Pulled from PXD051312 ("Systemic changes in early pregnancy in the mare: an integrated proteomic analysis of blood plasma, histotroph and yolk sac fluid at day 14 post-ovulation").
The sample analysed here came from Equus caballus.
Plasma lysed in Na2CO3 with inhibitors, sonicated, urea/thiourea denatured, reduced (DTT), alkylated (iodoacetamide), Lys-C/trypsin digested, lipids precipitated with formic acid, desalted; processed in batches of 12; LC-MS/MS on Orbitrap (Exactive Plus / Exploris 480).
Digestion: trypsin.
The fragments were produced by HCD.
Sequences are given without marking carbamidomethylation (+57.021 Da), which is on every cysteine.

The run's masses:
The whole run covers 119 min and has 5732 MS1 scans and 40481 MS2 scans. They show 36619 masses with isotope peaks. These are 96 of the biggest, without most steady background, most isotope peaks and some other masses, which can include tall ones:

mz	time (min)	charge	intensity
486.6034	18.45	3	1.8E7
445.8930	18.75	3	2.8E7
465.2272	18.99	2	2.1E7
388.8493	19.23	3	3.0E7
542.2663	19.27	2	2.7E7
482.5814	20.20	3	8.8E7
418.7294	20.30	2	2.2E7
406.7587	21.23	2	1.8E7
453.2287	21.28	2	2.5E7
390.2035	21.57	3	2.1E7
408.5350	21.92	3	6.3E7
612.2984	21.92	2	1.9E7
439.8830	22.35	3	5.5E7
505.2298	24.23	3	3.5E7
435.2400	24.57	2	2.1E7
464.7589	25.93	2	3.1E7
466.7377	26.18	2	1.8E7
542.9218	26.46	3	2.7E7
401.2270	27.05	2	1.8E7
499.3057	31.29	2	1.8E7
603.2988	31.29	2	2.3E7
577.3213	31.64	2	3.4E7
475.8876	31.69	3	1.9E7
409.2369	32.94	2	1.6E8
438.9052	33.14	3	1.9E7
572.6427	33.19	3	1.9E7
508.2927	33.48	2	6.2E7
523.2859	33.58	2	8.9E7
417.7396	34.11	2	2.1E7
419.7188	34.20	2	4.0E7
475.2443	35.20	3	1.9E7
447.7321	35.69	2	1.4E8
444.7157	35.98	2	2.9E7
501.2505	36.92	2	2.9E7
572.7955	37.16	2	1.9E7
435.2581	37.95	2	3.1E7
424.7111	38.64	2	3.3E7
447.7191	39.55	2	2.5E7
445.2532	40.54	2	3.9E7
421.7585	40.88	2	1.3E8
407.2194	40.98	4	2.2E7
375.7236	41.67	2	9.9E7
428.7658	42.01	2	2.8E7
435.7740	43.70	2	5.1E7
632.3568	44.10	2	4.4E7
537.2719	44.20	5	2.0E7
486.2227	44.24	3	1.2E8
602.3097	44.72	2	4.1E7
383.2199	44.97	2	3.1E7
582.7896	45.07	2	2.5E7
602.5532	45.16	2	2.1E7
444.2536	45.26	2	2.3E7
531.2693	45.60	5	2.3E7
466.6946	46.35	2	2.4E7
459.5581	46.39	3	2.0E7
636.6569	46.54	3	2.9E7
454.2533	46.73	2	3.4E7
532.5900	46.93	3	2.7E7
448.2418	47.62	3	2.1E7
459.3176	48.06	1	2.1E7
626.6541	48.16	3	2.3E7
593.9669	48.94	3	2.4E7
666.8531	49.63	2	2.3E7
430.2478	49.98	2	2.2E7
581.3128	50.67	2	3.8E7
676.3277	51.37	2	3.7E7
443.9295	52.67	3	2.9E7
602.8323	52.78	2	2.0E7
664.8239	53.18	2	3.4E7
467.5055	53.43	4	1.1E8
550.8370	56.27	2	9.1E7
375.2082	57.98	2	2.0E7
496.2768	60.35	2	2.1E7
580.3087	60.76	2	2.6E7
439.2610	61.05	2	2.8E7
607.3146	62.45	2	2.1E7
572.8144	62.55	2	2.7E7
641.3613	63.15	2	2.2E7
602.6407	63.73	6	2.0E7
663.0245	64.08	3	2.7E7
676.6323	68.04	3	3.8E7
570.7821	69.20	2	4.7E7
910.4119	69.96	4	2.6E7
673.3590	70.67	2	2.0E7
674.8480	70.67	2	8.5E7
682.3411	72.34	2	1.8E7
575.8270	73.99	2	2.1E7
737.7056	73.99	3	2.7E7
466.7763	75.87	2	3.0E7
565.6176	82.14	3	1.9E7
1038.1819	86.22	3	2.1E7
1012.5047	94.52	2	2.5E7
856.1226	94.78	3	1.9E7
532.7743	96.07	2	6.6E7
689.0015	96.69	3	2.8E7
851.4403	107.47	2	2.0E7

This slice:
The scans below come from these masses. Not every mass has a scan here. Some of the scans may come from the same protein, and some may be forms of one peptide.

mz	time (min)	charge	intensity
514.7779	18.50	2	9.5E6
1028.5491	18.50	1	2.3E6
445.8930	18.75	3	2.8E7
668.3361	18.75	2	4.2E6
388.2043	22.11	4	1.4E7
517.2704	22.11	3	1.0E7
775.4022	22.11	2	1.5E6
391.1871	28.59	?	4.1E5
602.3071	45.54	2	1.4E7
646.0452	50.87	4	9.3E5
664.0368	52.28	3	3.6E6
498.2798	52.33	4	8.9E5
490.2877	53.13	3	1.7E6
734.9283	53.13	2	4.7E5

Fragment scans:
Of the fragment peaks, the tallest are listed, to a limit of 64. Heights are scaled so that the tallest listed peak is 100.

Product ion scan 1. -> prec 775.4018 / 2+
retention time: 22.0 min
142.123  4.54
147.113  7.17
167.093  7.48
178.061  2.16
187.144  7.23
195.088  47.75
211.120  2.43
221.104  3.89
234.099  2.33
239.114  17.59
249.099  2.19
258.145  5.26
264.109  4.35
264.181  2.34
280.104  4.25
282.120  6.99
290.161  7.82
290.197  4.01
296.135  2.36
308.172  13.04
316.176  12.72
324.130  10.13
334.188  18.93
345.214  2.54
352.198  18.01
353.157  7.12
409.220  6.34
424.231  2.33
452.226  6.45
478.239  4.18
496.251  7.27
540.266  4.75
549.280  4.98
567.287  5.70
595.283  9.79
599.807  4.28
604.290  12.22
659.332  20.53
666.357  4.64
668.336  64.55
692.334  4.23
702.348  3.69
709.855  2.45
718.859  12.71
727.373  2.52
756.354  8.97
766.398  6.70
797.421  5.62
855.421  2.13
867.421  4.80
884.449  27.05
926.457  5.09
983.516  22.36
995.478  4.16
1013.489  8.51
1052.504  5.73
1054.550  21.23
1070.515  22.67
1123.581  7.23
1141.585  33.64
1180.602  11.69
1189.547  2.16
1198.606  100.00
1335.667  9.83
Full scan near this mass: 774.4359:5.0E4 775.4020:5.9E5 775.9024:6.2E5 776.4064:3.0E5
Peak identities: 147.113 [y(1) +K]; 540.266 [y(4) +TYE]; 797.421 [y(6) +TR]; 884.449 [y(7) +S]; 983.516 [y(8) +V]; 1054.550 [y(9) +A]; 1141.585 [y(10) +S]; 1198.606 [y(11) +G]; 599.807 [y(11)^2]; 1335.667 [y(12) +H]; 668.336 [y(12)^2]; 718.859 [y(13)^2 +T]; 352.198 [b(3) +LTH]; 409.220 [b(4) +G]; 496.251 [b(5) +S]; 567.287 [b(6) +A]; 666.357 [b(7) +V]; 702.348 [b(13)^2]; 258.145 [y(2)-H2O]; 867.421 [y(7)-NH3]; 1123.581 [y(10)-H2O]; 1180.602 [y(11)-H2O]; 659.332 [y(12)-H2O^2]; 709.855 [y(13)-H2O^2]; 334.188 [b(3)-H2O]; 478.239 [b(5)-H2O]; 549.280 [b(6)-H2O]; 187.144 [a(2)]; 766.398 [precursor-H2O^2]; 167.093 [internal HG-CO]; 195.088 [internal HG]; 211.120 [internal TH-CO]; 221.104 [internal TH-H2O]; 239.114 [internal TH]; 264.109 [internal HGS-H2O]; 282.120 [internal HGS]; 296.135 [internal THG]; 353.157 [internal HGSA]
Rank 1: LTHGSAVSTRTYEK, probability 99%
Source protein: Heart-type fatty acid-binding protein (FABP3, Q9XSI5)

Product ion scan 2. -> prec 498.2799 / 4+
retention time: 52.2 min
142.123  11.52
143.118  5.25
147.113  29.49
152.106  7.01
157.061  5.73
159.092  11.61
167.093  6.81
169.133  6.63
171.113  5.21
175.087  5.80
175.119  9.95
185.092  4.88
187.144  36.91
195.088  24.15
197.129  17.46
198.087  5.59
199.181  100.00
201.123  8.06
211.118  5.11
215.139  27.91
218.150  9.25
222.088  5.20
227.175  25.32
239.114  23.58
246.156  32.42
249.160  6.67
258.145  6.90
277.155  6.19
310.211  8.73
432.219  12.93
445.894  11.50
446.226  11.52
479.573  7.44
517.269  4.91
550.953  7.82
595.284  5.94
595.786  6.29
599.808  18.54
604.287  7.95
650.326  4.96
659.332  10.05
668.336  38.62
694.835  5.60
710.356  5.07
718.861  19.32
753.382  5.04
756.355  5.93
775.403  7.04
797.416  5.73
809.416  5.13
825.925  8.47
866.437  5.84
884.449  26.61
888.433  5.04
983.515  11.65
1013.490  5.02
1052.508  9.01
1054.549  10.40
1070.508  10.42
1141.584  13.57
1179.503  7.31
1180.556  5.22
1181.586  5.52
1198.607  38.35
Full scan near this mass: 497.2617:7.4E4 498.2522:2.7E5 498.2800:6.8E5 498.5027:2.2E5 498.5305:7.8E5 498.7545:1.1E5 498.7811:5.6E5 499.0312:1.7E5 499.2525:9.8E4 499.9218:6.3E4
Relative to scan 1, the neutral mass is about 440.30 Da heavier. The peaks in common include that scan's y(7), y(8), y(9), y(10), y(11), y(11)^2, y(12)^2 and y(13)^2.
Peak identities: 147.113 [y(1) +K]; 797.416 [y(6)]; 884.449 [y(7) +S]; 983.515 [y(8) +V]; 1054.549 [y(9) +A]; 1141.584 [y(10) +S]; 1198.607 [y(11) +G]; 599.808 [y(11)^2]; 668.336 [y(12)^2 +H]; 445.894 [y(12)^3]; 718.861 [y(13)^2 +T]; 479.573 [y(13)^3]; 775.403 [y(14)^2 +L]; 517.269 [y(14)^3]; 825.925 [y(15)^2 +T]; 550.953 [y(15)^3]; 227.175 [b(2) +LI]; 258.145 [y(2)-H2O]; 866.437 [y(7)-H2O]; 1181.586 [y(11)-NH3]; 659.332 [y(12)-H2O^2]; 199.181 [a(2)]; 143.118 [internal AV-CO]; 167.093 [internal HG-CO]; 171.113 [internal AV]; 187.144 [internal LT-CO]; 195.088 [internal HG]; 197.129 [internal LT-H2O]; 211.118 [internal TH-CO]; 215.139 [internal LT]; 239.114 [internal TH]; 446.226 [y(12)^3 isotope]
Rank 1: LILTLTHGSAVSTRTYEK, probability 99%
Source protein: Heart-type fatty acid-binding protein (FABP3, Q9XSI5)

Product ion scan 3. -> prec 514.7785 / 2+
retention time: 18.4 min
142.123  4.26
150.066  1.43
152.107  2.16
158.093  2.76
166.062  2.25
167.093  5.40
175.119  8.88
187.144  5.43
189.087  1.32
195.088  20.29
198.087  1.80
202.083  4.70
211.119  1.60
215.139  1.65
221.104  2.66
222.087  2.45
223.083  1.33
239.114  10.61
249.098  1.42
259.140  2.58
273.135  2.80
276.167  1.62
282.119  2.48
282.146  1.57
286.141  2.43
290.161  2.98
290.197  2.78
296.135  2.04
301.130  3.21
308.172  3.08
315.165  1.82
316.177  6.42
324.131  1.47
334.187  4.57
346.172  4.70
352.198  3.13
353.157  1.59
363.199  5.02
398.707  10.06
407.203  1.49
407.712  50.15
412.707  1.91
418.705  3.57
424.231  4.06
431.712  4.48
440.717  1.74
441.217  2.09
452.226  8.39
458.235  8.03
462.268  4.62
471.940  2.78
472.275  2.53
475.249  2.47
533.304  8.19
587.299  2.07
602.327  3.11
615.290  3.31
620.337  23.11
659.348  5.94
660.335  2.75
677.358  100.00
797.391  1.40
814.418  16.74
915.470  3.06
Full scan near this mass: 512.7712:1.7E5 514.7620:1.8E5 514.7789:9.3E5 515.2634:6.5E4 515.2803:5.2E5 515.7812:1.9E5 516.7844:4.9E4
Relative to scan 1, this peptide measures about 521.25 Da lighter. The peaks in common include scan 1's b(3). Moved by the same mass: that scan's y(6) to 276.167 (y(2) here), y(7) to 363.199 (y(3) here), y(8) to 462.268 (y(4) here), y(9) to 533.304 (y(5) here), y(10) to 620.337 (y(6) here).
Peak identities: 175.119 [y(1) +R]; 276.167 [y(2) +T]; 363.199 [y(3) +S]; 462.268 [y(4) +V]; 533.304 [y(5) +A]; 620.337 [y(6) +S]; 677.358 [y(7) +G]; 814.418 [y(8) +H]; 407.712 [y(8)^2]; 915.470 [y(9) +T]; 458.235 [y(9)^2]; 215.139 [b(2) +LT]; 352.198 [b(3) +H]; 158.093 [y(1)-NH3]; 259.140 [y(2)-NH3]; 346.172 [y(3)-NH3]; 602.327 [y(6)-H2O]; 659.348 [y(7)-H2O]; 660.335 [y(7)-NH3]; 797.391 [y(8)-NH3]; 398.707 [y(8)-H2O^2]; 334.187 [b(3)-H2O]; 187.144 [a(2)]; 167.093 [internal HG-CO]; 189.087 [internal ST]; 195.088 [internal HG]; 211.119 [internal TH-CO]; 221.104 [internal TH-H2O]; 239.114 [internal TH]; 282.119 [internal HGS]; 296.135 [internal THG]; 315.165 [internal GSAV]; 353.157 [internal HGSA]
Rank 1: LTHGSAVSTR, probability 99%
Source protein: Heart-type fatty acid-binding protein (FABP3, Q9XSI5)

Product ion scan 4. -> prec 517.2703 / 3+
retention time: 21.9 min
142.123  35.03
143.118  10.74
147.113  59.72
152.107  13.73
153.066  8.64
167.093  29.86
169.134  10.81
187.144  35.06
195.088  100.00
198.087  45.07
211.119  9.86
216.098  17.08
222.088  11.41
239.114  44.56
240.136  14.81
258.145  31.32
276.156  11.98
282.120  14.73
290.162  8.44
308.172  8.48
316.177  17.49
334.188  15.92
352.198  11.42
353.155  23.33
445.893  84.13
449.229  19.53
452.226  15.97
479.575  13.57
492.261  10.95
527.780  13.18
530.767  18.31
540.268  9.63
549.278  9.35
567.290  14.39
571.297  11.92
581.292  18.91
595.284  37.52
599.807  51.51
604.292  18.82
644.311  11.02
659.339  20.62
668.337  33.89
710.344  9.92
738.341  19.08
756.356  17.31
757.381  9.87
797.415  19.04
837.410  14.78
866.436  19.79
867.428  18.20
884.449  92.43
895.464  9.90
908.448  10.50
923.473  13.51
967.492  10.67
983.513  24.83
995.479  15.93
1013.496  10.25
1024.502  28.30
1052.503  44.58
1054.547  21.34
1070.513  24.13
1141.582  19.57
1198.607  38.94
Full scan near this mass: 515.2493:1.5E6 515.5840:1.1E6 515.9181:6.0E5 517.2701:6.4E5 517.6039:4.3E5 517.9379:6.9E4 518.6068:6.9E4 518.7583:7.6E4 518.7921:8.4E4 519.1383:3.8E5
Same neutral mass as scan 1, at another charge and at about the same time. Shared peaks include that scan's y(6), y(7), y(8), y(9), y(10), y(11), y(11)^2 and y(12)^2.
Peak identities: 147.113 [y(1) +K]; 276.156 [y(2) +E]; 540.268 [y(4) +TY]; 797.415 [y(6) +TR]; 884.449 [y(7) +S]; 983.513 [y(8) +V]; 492.261 [y(8)^2]; 1054.547 [y(9) +A]; 527.780 [y(9)^2]; 1141.582 [y(10) +S]; 571.297 [y(10)^2]; 1198.607 [y(11) +G]; 599.807 [y(11)^2]; 668.337 [y(12)^2 +H]; 445.893 [y(12)^3]; 479.575 [y(13)^3 +T]; 352.198 [b(3) +LTH]; 567.290 [b(6) +GSA]; 258.145 [y(2)-H2O]; 866.436 [y(7)-H2O]; 867.428 [y(7)-NH3]; 710.344 [y(13)-NH3^2]; 334.188 [b(3)-H2O]; 549.278 [b(6)-H2O]; 187.144 [a(2)]; 167.093 [internal HG-CO]; 195.088 [internal HG]; 198.087 [internal GSA-H2O]; 211.119 [internal TH-CO]; 216.098 [internal GSA]; 239.114 [internal TH]; 282.120 [internal HGS]; 353.155 [internal HGSA]
Rank 1: LTHGSAVSTRTYEK, probability 99%
Source protein: Heart-type fatty acid-binding protein (FABP3, Q9XSI5)

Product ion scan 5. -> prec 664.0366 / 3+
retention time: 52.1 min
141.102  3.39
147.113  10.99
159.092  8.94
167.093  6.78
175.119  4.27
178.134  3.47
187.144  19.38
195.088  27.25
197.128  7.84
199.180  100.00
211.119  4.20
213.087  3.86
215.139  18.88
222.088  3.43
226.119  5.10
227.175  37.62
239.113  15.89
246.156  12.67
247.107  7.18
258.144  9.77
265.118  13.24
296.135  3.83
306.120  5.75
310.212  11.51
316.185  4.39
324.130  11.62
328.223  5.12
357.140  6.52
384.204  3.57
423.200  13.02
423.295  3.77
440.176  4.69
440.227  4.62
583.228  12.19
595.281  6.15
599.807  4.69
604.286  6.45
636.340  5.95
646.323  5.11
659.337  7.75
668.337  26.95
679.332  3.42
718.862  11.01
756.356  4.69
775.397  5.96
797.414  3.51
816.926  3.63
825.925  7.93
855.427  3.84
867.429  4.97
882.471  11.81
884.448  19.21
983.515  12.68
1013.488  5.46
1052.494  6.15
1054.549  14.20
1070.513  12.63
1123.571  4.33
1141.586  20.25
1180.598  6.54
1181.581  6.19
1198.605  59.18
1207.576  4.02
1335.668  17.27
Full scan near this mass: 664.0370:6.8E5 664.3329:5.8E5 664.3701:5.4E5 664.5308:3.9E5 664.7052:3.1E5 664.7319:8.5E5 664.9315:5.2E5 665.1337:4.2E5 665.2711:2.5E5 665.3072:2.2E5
Same neutral mass as scan 2, in a different charge state and at about the same time. The peaks in common include that scan's y(9), y(10), y(11), y(11)^2, y(12)^2, y(13)^2, y(14)^2 and y(15)^2.
Peak identities: 147.113 [y(1) +K]; 797.414 [y(6)]; 884.448 [y(7) +S]; 983.515 [y(8) +V]; 1054.549 [y(9) +A]; 1141.586 [y(10) +S]; 1198.605 [y(11) +G]; 599.807 [y(11)^2]; 1335.668 [y(12) +H]; 668.337 [y(12)^2]; 718.862 [y(13)^2 +T]; 775.397 [y(14)^2 +L]; 825.925 [y(15)^2 +T]; 882.471 [y(16)^2 +L]; 227.175 [b(2) +LI]; 258.144 [y(2)-H2O]; 1123.571 [y(10)-H2O]; 1180.598 [y(11)-H2O]; 1181.581 [y(11)-NH3]; 659.337 [y(12)-H2O^2]; 816.926 [y(15)-H2O^2]; 423.295 [b(4)-H2O]; 199.180 [a(2)]; 167.093 [internal HG-CO]; 187.144 [internal LT-CO]; 195.088 [internal HG]; 197.128 [internal LT-H2O]; 211.119 [internal TH-CO]; 215.139 [internal LT]; 239.113 [internal TH]; 247.107 [internal TY-H2O]; 265.118 [internal TY]; 296.135 [internal THG]; 310.212 [internal ILT-H2O]; 316.185 [internal TLT]; 328.223 [internal ILT]
Rank 1: LILTLTHGSAVSTRTYEK, probability 99%
Source protein: Heart-type fatty acid-binding protein (FABP3, Q9XSI5)

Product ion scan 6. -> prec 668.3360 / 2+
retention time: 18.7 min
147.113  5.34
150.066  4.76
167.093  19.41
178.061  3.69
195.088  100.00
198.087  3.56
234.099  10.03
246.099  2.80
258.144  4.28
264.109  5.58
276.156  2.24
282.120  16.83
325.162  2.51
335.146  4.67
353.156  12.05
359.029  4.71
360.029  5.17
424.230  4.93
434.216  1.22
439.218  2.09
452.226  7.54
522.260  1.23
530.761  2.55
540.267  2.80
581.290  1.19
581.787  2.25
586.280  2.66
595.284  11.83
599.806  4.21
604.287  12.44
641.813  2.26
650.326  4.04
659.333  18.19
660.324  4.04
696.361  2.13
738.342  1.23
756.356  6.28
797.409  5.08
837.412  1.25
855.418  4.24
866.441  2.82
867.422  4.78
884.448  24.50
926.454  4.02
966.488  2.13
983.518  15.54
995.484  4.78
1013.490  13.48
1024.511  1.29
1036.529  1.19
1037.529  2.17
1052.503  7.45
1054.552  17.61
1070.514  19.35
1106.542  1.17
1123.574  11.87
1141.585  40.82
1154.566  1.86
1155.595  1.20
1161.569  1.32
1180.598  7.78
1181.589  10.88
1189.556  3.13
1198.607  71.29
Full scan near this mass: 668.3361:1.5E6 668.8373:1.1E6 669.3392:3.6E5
Against scan 1, this peptide measures about 214.13 Da lighter. The peaks in common include scan 1's y(4), y(6), y(7), y(8), y(9), y(10), y(11) and y(11)^2. Moved by the same mass, divided by the ion's charge: that scan's b(4) to 195.088 (b(2) here), b(5) to 282.120 (b(3) here), b(6) to 353.156 (b(4) here), b(7) to 452.226 (b(5) here), b(13)^2 to 595.284 (b(11)^2 here).
Peak identities: 147.113 [y(1) +K]; 276.156 [y(2) +E]; 439.218 [y(3) +Y]; 540.267 [y(4) +T]; 696.361 [y(5) +R]; 797.409 [y(6) +T]; 884.448 [y(7) +S]; 983.518 [y(8) +V]; 1054.552 [y(9) +A]; 1141.585 [y(10) +S]; 1198.607 [y(11) +G]; 599.806 [y(11)^2]; 195.088 [b(2) +HG]; 282.120 [b(3) +S]; 353.156 [b(4) +A]; 452.226 [b(5) +V]; 530.761 [b(10)^2]; 1189.556 [b(11) +E]; 595.284 [b(11)^2]; 258.144 [y(2)-H2O]; 522.260 [y(4)-H2O]; 866.441 [y(7)-H2O]; 867.422 [y(7)-NH3]; 966.488 [y(8)-NH3]; 1037.529 [y(9)-NH3]; 1123.574 [y(10)-H2O]; 1180.598 [y(11)-H2O]; 1181.589 [y(11)-NH3]; 264.109 [b(3)-H2O]; 335.146 [b(4)-H2O]; 434.216 [b(5)-H2O]; 586.280 [b(11)-H2O^2]; 167.093 [a(2)]; 325.162 [a(4)]; 424.230 [a(5)]; 1161.569 [a(11)]; 659.333 [precursor-H2O^2]
Rank 1: HGSAVSTRTYEK, probability 99%
Source protein: Heart-type fatty acid-binding protein (FABP3, Q9XSI5)

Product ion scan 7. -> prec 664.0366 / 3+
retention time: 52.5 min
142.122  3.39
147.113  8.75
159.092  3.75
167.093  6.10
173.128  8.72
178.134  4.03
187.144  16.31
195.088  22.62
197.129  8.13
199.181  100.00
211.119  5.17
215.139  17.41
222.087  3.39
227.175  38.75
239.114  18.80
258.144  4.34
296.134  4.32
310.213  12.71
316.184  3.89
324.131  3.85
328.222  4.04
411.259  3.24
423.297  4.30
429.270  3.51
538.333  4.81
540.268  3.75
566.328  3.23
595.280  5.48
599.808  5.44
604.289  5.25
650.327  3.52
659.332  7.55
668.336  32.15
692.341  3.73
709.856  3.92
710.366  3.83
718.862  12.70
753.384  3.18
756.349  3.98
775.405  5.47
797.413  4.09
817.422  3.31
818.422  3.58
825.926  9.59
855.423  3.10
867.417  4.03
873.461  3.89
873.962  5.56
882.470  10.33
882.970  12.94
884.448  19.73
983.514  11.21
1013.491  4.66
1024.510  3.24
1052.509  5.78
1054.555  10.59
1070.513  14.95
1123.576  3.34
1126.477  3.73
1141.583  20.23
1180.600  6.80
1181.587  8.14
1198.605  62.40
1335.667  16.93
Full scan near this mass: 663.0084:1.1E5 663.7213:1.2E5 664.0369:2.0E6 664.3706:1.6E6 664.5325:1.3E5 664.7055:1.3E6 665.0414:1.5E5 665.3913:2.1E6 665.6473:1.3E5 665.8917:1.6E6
Same precursor as scan 5 and at about the same time. The peaks in common include scan 5's y(11), y(11)^2, y(12), y(12)^2, y(13)^2, y(14)^2, y(15)^2 and y(16)^2.
Peak identities: 147.113 [y(1) +K]; 540.268 [y(4) +TYE]; 797.413 [y(6) +TR]; 884.448 [y(7) +S]; 983.514 [y(8) +V]; 1054.555 [y(9) +A]; 1141.583 [y(10) +S]; 1198.605 [y(11) +G]; 599.808 [y(11)^2]; 1335.667 [y(12) +H]; 668.336 [y(12)^2]; 718.862 [y(13)^2 +T]; 775.405 [y(14)^2 +L]; 825.926 [y(15)^2 +T]; 882.470 [y(16)^2 +L]; 227.175 [b(2) +LI]; 258.144 [y(2)-H2O]; 867.417 [y(7)-NH3]; 1123.576 [y(10)-H2O]; 1180.600 [y(11)-H2O]; 1181.587 [y(11)-NH3]; 659.332 [y(12)-H2O^2]; 709.856 [y(13)-H2O^2]; 817.422 [y(15)-NH3^2]; 873.461 [y(16)-H2O^2]; 873.962 [y(16)-NH3^2]; 423.297 [b(4)-H2O]; 199.181 [a(2)]; 167.093 [internal HG-CO]; 187.144 [internal LT-CO]; 195.088 [internal HG]; 197.129 [internal LT-H2O]; 211.119 [internal TH-CO]; 215.139 [internal LT]; 239.114 [internal TH]; 296.134 [internal THG]; 310.213 [internal ILT-H2O]; 328.222 [internal ILT]; 429.270 [internal LTLT]; 882.970 [y(16)^2 isotope]
Rank 1: LILTLTHGSAVSTRTYEK, probability 99%
Source protein: Heart-type fatty acid-binding protein (FABP3, Q9XSI5)

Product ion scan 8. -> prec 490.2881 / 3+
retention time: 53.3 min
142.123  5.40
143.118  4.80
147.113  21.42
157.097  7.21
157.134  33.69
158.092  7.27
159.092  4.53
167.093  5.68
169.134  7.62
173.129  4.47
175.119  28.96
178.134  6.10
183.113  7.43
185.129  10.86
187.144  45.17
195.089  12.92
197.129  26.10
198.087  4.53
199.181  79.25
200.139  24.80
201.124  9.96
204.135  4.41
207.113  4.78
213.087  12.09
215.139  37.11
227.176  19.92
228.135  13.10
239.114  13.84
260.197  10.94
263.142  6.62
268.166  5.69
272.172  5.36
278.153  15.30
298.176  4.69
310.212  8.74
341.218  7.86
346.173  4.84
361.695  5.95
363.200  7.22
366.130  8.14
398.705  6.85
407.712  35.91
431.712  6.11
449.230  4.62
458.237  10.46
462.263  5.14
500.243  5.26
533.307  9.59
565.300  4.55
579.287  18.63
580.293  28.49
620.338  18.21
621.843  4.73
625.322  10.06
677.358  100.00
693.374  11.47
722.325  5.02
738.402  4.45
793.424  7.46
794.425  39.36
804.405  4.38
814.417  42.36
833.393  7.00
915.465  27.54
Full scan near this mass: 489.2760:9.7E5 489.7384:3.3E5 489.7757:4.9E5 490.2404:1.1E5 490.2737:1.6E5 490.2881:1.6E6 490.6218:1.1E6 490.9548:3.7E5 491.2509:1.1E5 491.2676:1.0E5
Relative to scan 3, the neutral mass is about 440.30 Da heavier. Recurring here: that scan's y(4), y(5), y(6), y(7), y(8), y(8)^2, y(9) and y(9)^2.
Peak identities: 175.119 [y(1) +R]; 363.200 [y(3) +ST]; 462.263 [y(4) +V]; 533.307 [y(5) +A]; 620.338 [y(6) +S]; 677.358 [y(7) +G]; 814.417 [y(8) +H]; 407.712 [y(8)^2]; 915.465 [y(9) +T]; 458.237 [y(9)^2]; 565.300 [y(11)^2 +TL]; 621.843 [y(12)^2 +L]; 227.176 [b(2) +LI]; 158.092 [y(1)-NH3]; 346.173 [y(3)-NH3]; 398.705 [y(8)-H2O^2]; 449.230 [y(9)-H2O^2]; 199.181 [a(2)]; 167.093 [internal HG-CO]; 187.144 [internal LT-CO]; 195.089 [internal HG]; 197.129 [internal LT-H2O]; 215.139 [internal LT]; 239.114 [internal TH]
Rank 1: LILTLTHGSAVSTR, probability 99%
Source protein: Heart-type fatty acid-binding protein (FABP3, Q9XSI5)

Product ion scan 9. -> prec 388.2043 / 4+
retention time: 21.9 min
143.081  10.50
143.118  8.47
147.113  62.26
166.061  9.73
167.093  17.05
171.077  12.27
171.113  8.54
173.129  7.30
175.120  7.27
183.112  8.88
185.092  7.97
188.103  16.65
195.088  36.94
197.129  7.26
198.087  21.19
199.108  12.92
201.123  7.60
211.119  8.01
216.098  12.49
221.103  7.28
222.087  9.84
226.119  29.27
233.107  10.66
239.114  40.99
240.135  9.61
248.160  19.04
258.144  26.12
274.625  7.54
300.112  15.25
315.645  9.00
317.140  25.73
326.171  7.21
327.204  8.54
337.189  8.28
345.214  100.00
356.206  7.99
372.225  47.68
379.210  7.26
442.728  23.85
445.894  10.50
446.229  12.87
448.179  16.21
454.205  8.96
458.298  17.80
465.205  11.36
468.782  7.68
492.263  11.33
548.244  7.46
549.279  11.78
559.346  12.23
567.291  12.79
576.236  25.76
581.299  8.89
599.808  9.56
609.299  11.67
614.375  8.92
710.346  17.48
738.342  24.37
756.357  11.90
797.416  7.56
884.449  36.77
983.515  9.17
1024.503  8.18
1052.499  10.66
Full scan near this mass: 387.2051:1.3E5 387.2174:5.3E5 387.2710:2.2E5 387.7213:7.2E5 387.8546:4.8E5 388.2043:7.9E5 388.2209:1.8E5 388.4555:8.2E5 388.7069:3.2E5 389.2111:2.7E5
Same neutral mass as scan 1, in a different charge state and at about the same time. Recurring here: that scan's b(6), y(1), y(6), y(7), y(8) and y(11)^2.
Peak identities: 147.113 [y(1) +K]; 797.416 [y(6)]; 884.449 [y(7) +S]; 442.728 [y(7)^2]; 983.515 [y(8) +V]; 492.263 [y(8)^2]; 599.808 [y(11)^2 +GSA]; 445.894 [y(12)^3 +H]; 567.291 [b(6)]; 258.144 [y(2)-H2O]; 710.346 [y(13)-NH3^2]; 197.129 [b(2)-H2O]; 549.279 [b(6)-H2O]; 198.087 [internal GSA-H2O]; 216.098 [internal GSA]; 446.229 [y(12)^3 isotope]
Rank 1: LTHGSAVSTRTYEK, probability 90%
Source protein: Heart-type fatty acid-binding protein (FABP3, Q9XSI5)

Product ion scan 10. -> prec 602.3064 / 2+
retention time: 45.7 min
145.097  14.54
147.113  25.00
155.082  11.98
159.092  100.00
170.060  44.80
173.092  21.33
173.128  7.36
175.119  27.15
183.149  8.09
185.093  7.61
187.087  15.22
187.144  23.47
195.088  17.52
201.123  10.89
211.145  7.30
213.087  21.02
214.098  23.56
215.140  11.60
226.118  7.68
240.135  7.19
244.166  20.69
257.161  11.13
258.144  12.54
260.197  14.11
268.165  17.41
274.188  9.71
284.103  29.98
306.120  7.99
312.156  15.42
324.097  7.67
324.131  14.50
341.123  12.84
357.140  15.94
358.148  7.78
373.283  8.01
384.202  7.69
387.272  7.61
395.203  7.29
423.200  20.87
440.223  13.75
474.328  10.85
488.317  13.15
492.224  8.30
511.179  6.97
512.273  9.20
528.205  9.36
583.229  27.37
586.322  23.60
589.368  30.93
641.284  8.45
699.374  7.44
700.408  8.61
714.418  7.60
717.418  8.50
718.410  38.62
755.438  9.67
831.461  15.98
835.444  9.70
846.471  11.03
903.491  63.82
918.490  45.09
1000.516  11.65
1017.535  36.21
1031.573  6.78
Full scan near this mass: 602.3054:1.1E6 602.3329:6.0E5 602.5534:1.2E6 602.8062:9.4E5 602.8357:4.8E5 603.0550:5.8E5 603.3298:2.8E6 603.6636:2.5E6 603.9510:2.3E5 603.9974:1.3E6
Peak identities: 175.119 [y(1) +R]; 274.188 [y(2) +V]; 387.272 [y(3) +L]; 488.317 [y(4) +T]; 589.368 [y(5) +T]; 718.410 [y(6) +E]; 846.471 [y(7) +Q]; 903.491 [y(8) +G]; 1017.535 [y(9) +N]; 358.148 [b(3) +WNG]; 257.161 [y(2)-NH3]; 1000.516 [y(9)-NH3]; 284.103 [b(2)-NH3]; 341.123 [b(3)-NH3]; 159.092 [imm. W]
Rank 1: WNGQETTLVR, probability 90%
Source protein: Heart-type fatty acid-binding protein (FABP3, Q9XSI5)

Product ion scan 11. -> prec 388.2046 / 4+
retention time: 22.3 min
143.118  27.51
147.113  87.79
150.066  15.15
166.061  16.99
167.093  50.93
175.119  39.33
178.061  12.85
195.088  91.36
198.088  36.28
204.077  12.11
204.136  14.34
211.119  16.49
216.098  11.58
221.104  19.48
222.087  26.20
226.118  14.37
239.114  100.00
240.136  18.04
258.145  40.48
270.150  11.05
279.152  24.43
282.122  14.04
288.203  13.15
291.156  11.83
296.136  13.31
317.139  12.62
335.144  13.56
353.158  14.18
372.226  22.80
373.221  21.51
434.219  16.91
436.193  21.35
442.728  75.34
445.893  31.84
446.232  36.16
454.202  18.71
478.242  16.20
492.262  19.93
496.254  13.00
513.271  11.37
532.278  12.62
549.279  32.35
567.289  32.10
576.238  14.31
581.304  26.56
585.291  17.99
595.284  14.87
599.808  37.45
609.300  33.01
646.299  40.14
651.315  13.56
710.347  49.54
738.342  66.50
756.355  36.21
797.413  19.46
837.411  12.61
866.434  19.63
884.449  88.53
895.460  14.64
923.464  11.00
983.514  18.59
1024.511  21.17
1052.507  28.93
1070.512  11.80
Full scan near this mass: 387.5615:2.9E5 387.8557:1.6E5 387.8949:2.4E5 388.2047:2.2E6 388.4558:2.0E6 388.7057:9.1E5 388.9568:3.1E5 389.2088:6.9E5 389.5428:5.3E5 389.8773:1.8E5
The same neutral mass as scan 4, in a different charge state and at about the same time. The peaks in common include scan 4's b(6), y(1), y(6), y(7), y(8), y(8)^2, y(11)^2 and y(12)^3.
Peak identities: 147.113 [y(1) +K]; 797.413 [y(6)]; 884.449 [y(7) +S]; 442.728 [y(7)^2]; 983.514 [y(8) +V]; 492.262 [y(8)^2]; 599.808 [y(11)^2 +GSA]; 445.893 [y(12)^3 +H]; 496.254 [b(5)]; 567.289 [b(6) +A]; 258.145 [y(2)-H2O]; 866.434 [y(7)-H2O]; 434.219 [y(7)-NH3^2]; 710.347 [y(13)-NH3^2]; 478.242 [b(5)-H2O]; 549.279 [b(6)-H2O]; 198.088 [internal GSA-H2O]; 216.098 [internal GSA]; 282.122 [internal HGS]; 296.136 [internal THG]; 353.158 [internal HGSA]; 446.232 [y(12)^3 isotope]
Rank 1: LTHGSAVSTRTYEK, probability 99%
Source protein: Heart-type fatty acid-binding protein (FABP3, Q9XSI5)

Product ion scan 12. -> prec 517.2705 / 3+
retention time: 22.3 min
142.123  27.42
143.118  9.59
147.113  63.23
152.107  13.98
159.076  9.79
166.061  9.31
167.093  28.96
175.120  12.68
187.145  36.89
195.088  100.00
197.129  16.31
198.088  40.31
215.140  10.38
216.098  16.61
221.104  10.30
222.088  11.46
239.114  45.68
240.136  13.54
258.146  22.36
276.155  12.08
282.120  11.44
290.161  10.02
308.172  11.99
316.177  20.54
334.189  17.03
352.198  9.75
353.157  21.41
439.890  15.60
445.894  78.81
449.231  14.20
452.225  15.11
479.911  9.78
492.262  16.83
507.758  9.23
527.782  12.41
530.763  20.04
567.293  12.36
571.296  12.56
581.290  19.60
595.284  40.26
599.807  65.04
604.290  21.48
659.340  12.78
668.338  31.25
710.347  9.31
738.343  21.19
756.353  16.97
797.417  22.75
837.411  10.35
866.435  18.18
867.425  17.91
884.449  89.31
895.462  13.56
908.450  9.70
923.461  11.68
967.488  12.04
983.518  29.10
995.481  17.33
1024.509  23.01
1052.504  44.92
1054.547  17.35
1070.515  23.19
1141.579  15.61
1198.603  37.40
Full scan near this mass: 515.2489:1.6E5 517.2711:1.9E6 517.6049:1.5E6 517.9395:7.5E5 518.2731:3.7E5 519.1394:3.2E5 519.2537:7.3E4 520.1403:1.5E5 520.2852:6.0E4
The same neutral mass as scan 11, in a different charge state and at about the same time. The peaks in common include scan 11's b(6), y(1), y(6), y(7), y(8), y(8)^2, y(11)^2 and y(12)^3.
Peak identities: 147.113 [y(1) +K]; 276.155 [y(2) +E]; 797.417 [y(6)]; 884.449 [y(7) +S]; 983.518 [y(8) +V]; 492.262 [y(8)^2]; 1054.547 [y(9) +A]; 527.782 [y(9)^2]; 1141.579 [y(10) +S]; 571.296 [y(10)^2]; 1198.603 [y(11) +G]; 599.807 [y(11)^2]; 668.338 [y(12)^2 +H]; 445.894 [y(12)^3]; 215.140 [b(2) +LT]; 352.198 [b(3) +H]; 567.293 [b(6) +GSA]; 258.146 [y(2)-H2O]; 866.435 [y(7)-H2O]; 867.425 [y(7)-NH3]; 710.347 [y(13)-NH3^2]; 197.129 [b(2)-H2O]; 334.189 [b(3)-H2O]; 187.145 [a(2)]; 159.076 [internal SA]; 167.093 [internal HG-CO]; 195.088 [internal HG]; 198.088 [internal GSA-H2O]; 216.098 [internal GSA]; 221.104 [internal TH-H2O]; 239.114 [internal TH]; 282.120 [internal HGS]; 353.157 [internal HGSA]
Rank 1: LTHGSAVSTRTYEK, probability 99%
Source protein: Heart-type fatty acid-binding protein (FABP3, Q9XSI5)

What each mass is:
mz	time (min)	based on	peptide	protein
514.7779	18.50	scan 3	LTHGSAVSTR	FABP3
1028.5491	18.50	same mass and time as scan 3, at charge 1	LTHGSAVSTR	FABP3
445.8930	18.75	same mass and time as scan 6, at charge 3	HGSAVSTRTYEK	FABP3
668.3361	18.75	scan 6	HGSAVSTRTYEK	FABP3
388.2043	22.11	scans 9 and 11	LTHGSAVSTRTYEK	FABP3
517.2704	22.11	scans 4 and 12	LTHGSAVSTRTYEK	FABP3
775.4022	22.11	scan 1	LTHGSAVSTRTYEK	FABP3
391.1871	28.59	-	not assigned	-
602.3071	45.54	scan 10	WNGQETTLVR	FABP3
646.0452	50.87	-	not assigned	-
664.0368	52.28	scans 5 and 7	LILTLTHGSAVSTRTYEK	FABP3
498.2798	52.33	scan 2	LILTLTHGSAVSTRTYEK	FABP3
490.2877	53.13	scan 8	LILTLTHGSAVSTR	FABP3
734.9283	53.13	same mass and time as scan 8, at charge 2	LILTLTHGSAVSTR	FABP3

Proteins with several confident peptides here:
- Scans 1, 2, 3, 4, 5, 6, 7, 8, 9, 10, 11 and 12: 6 peptides of Heart-type fatty acid-binding protein (FABP3, Q9XSI5). These scans cover residues 90-99 and 106-123 of its 125 residues.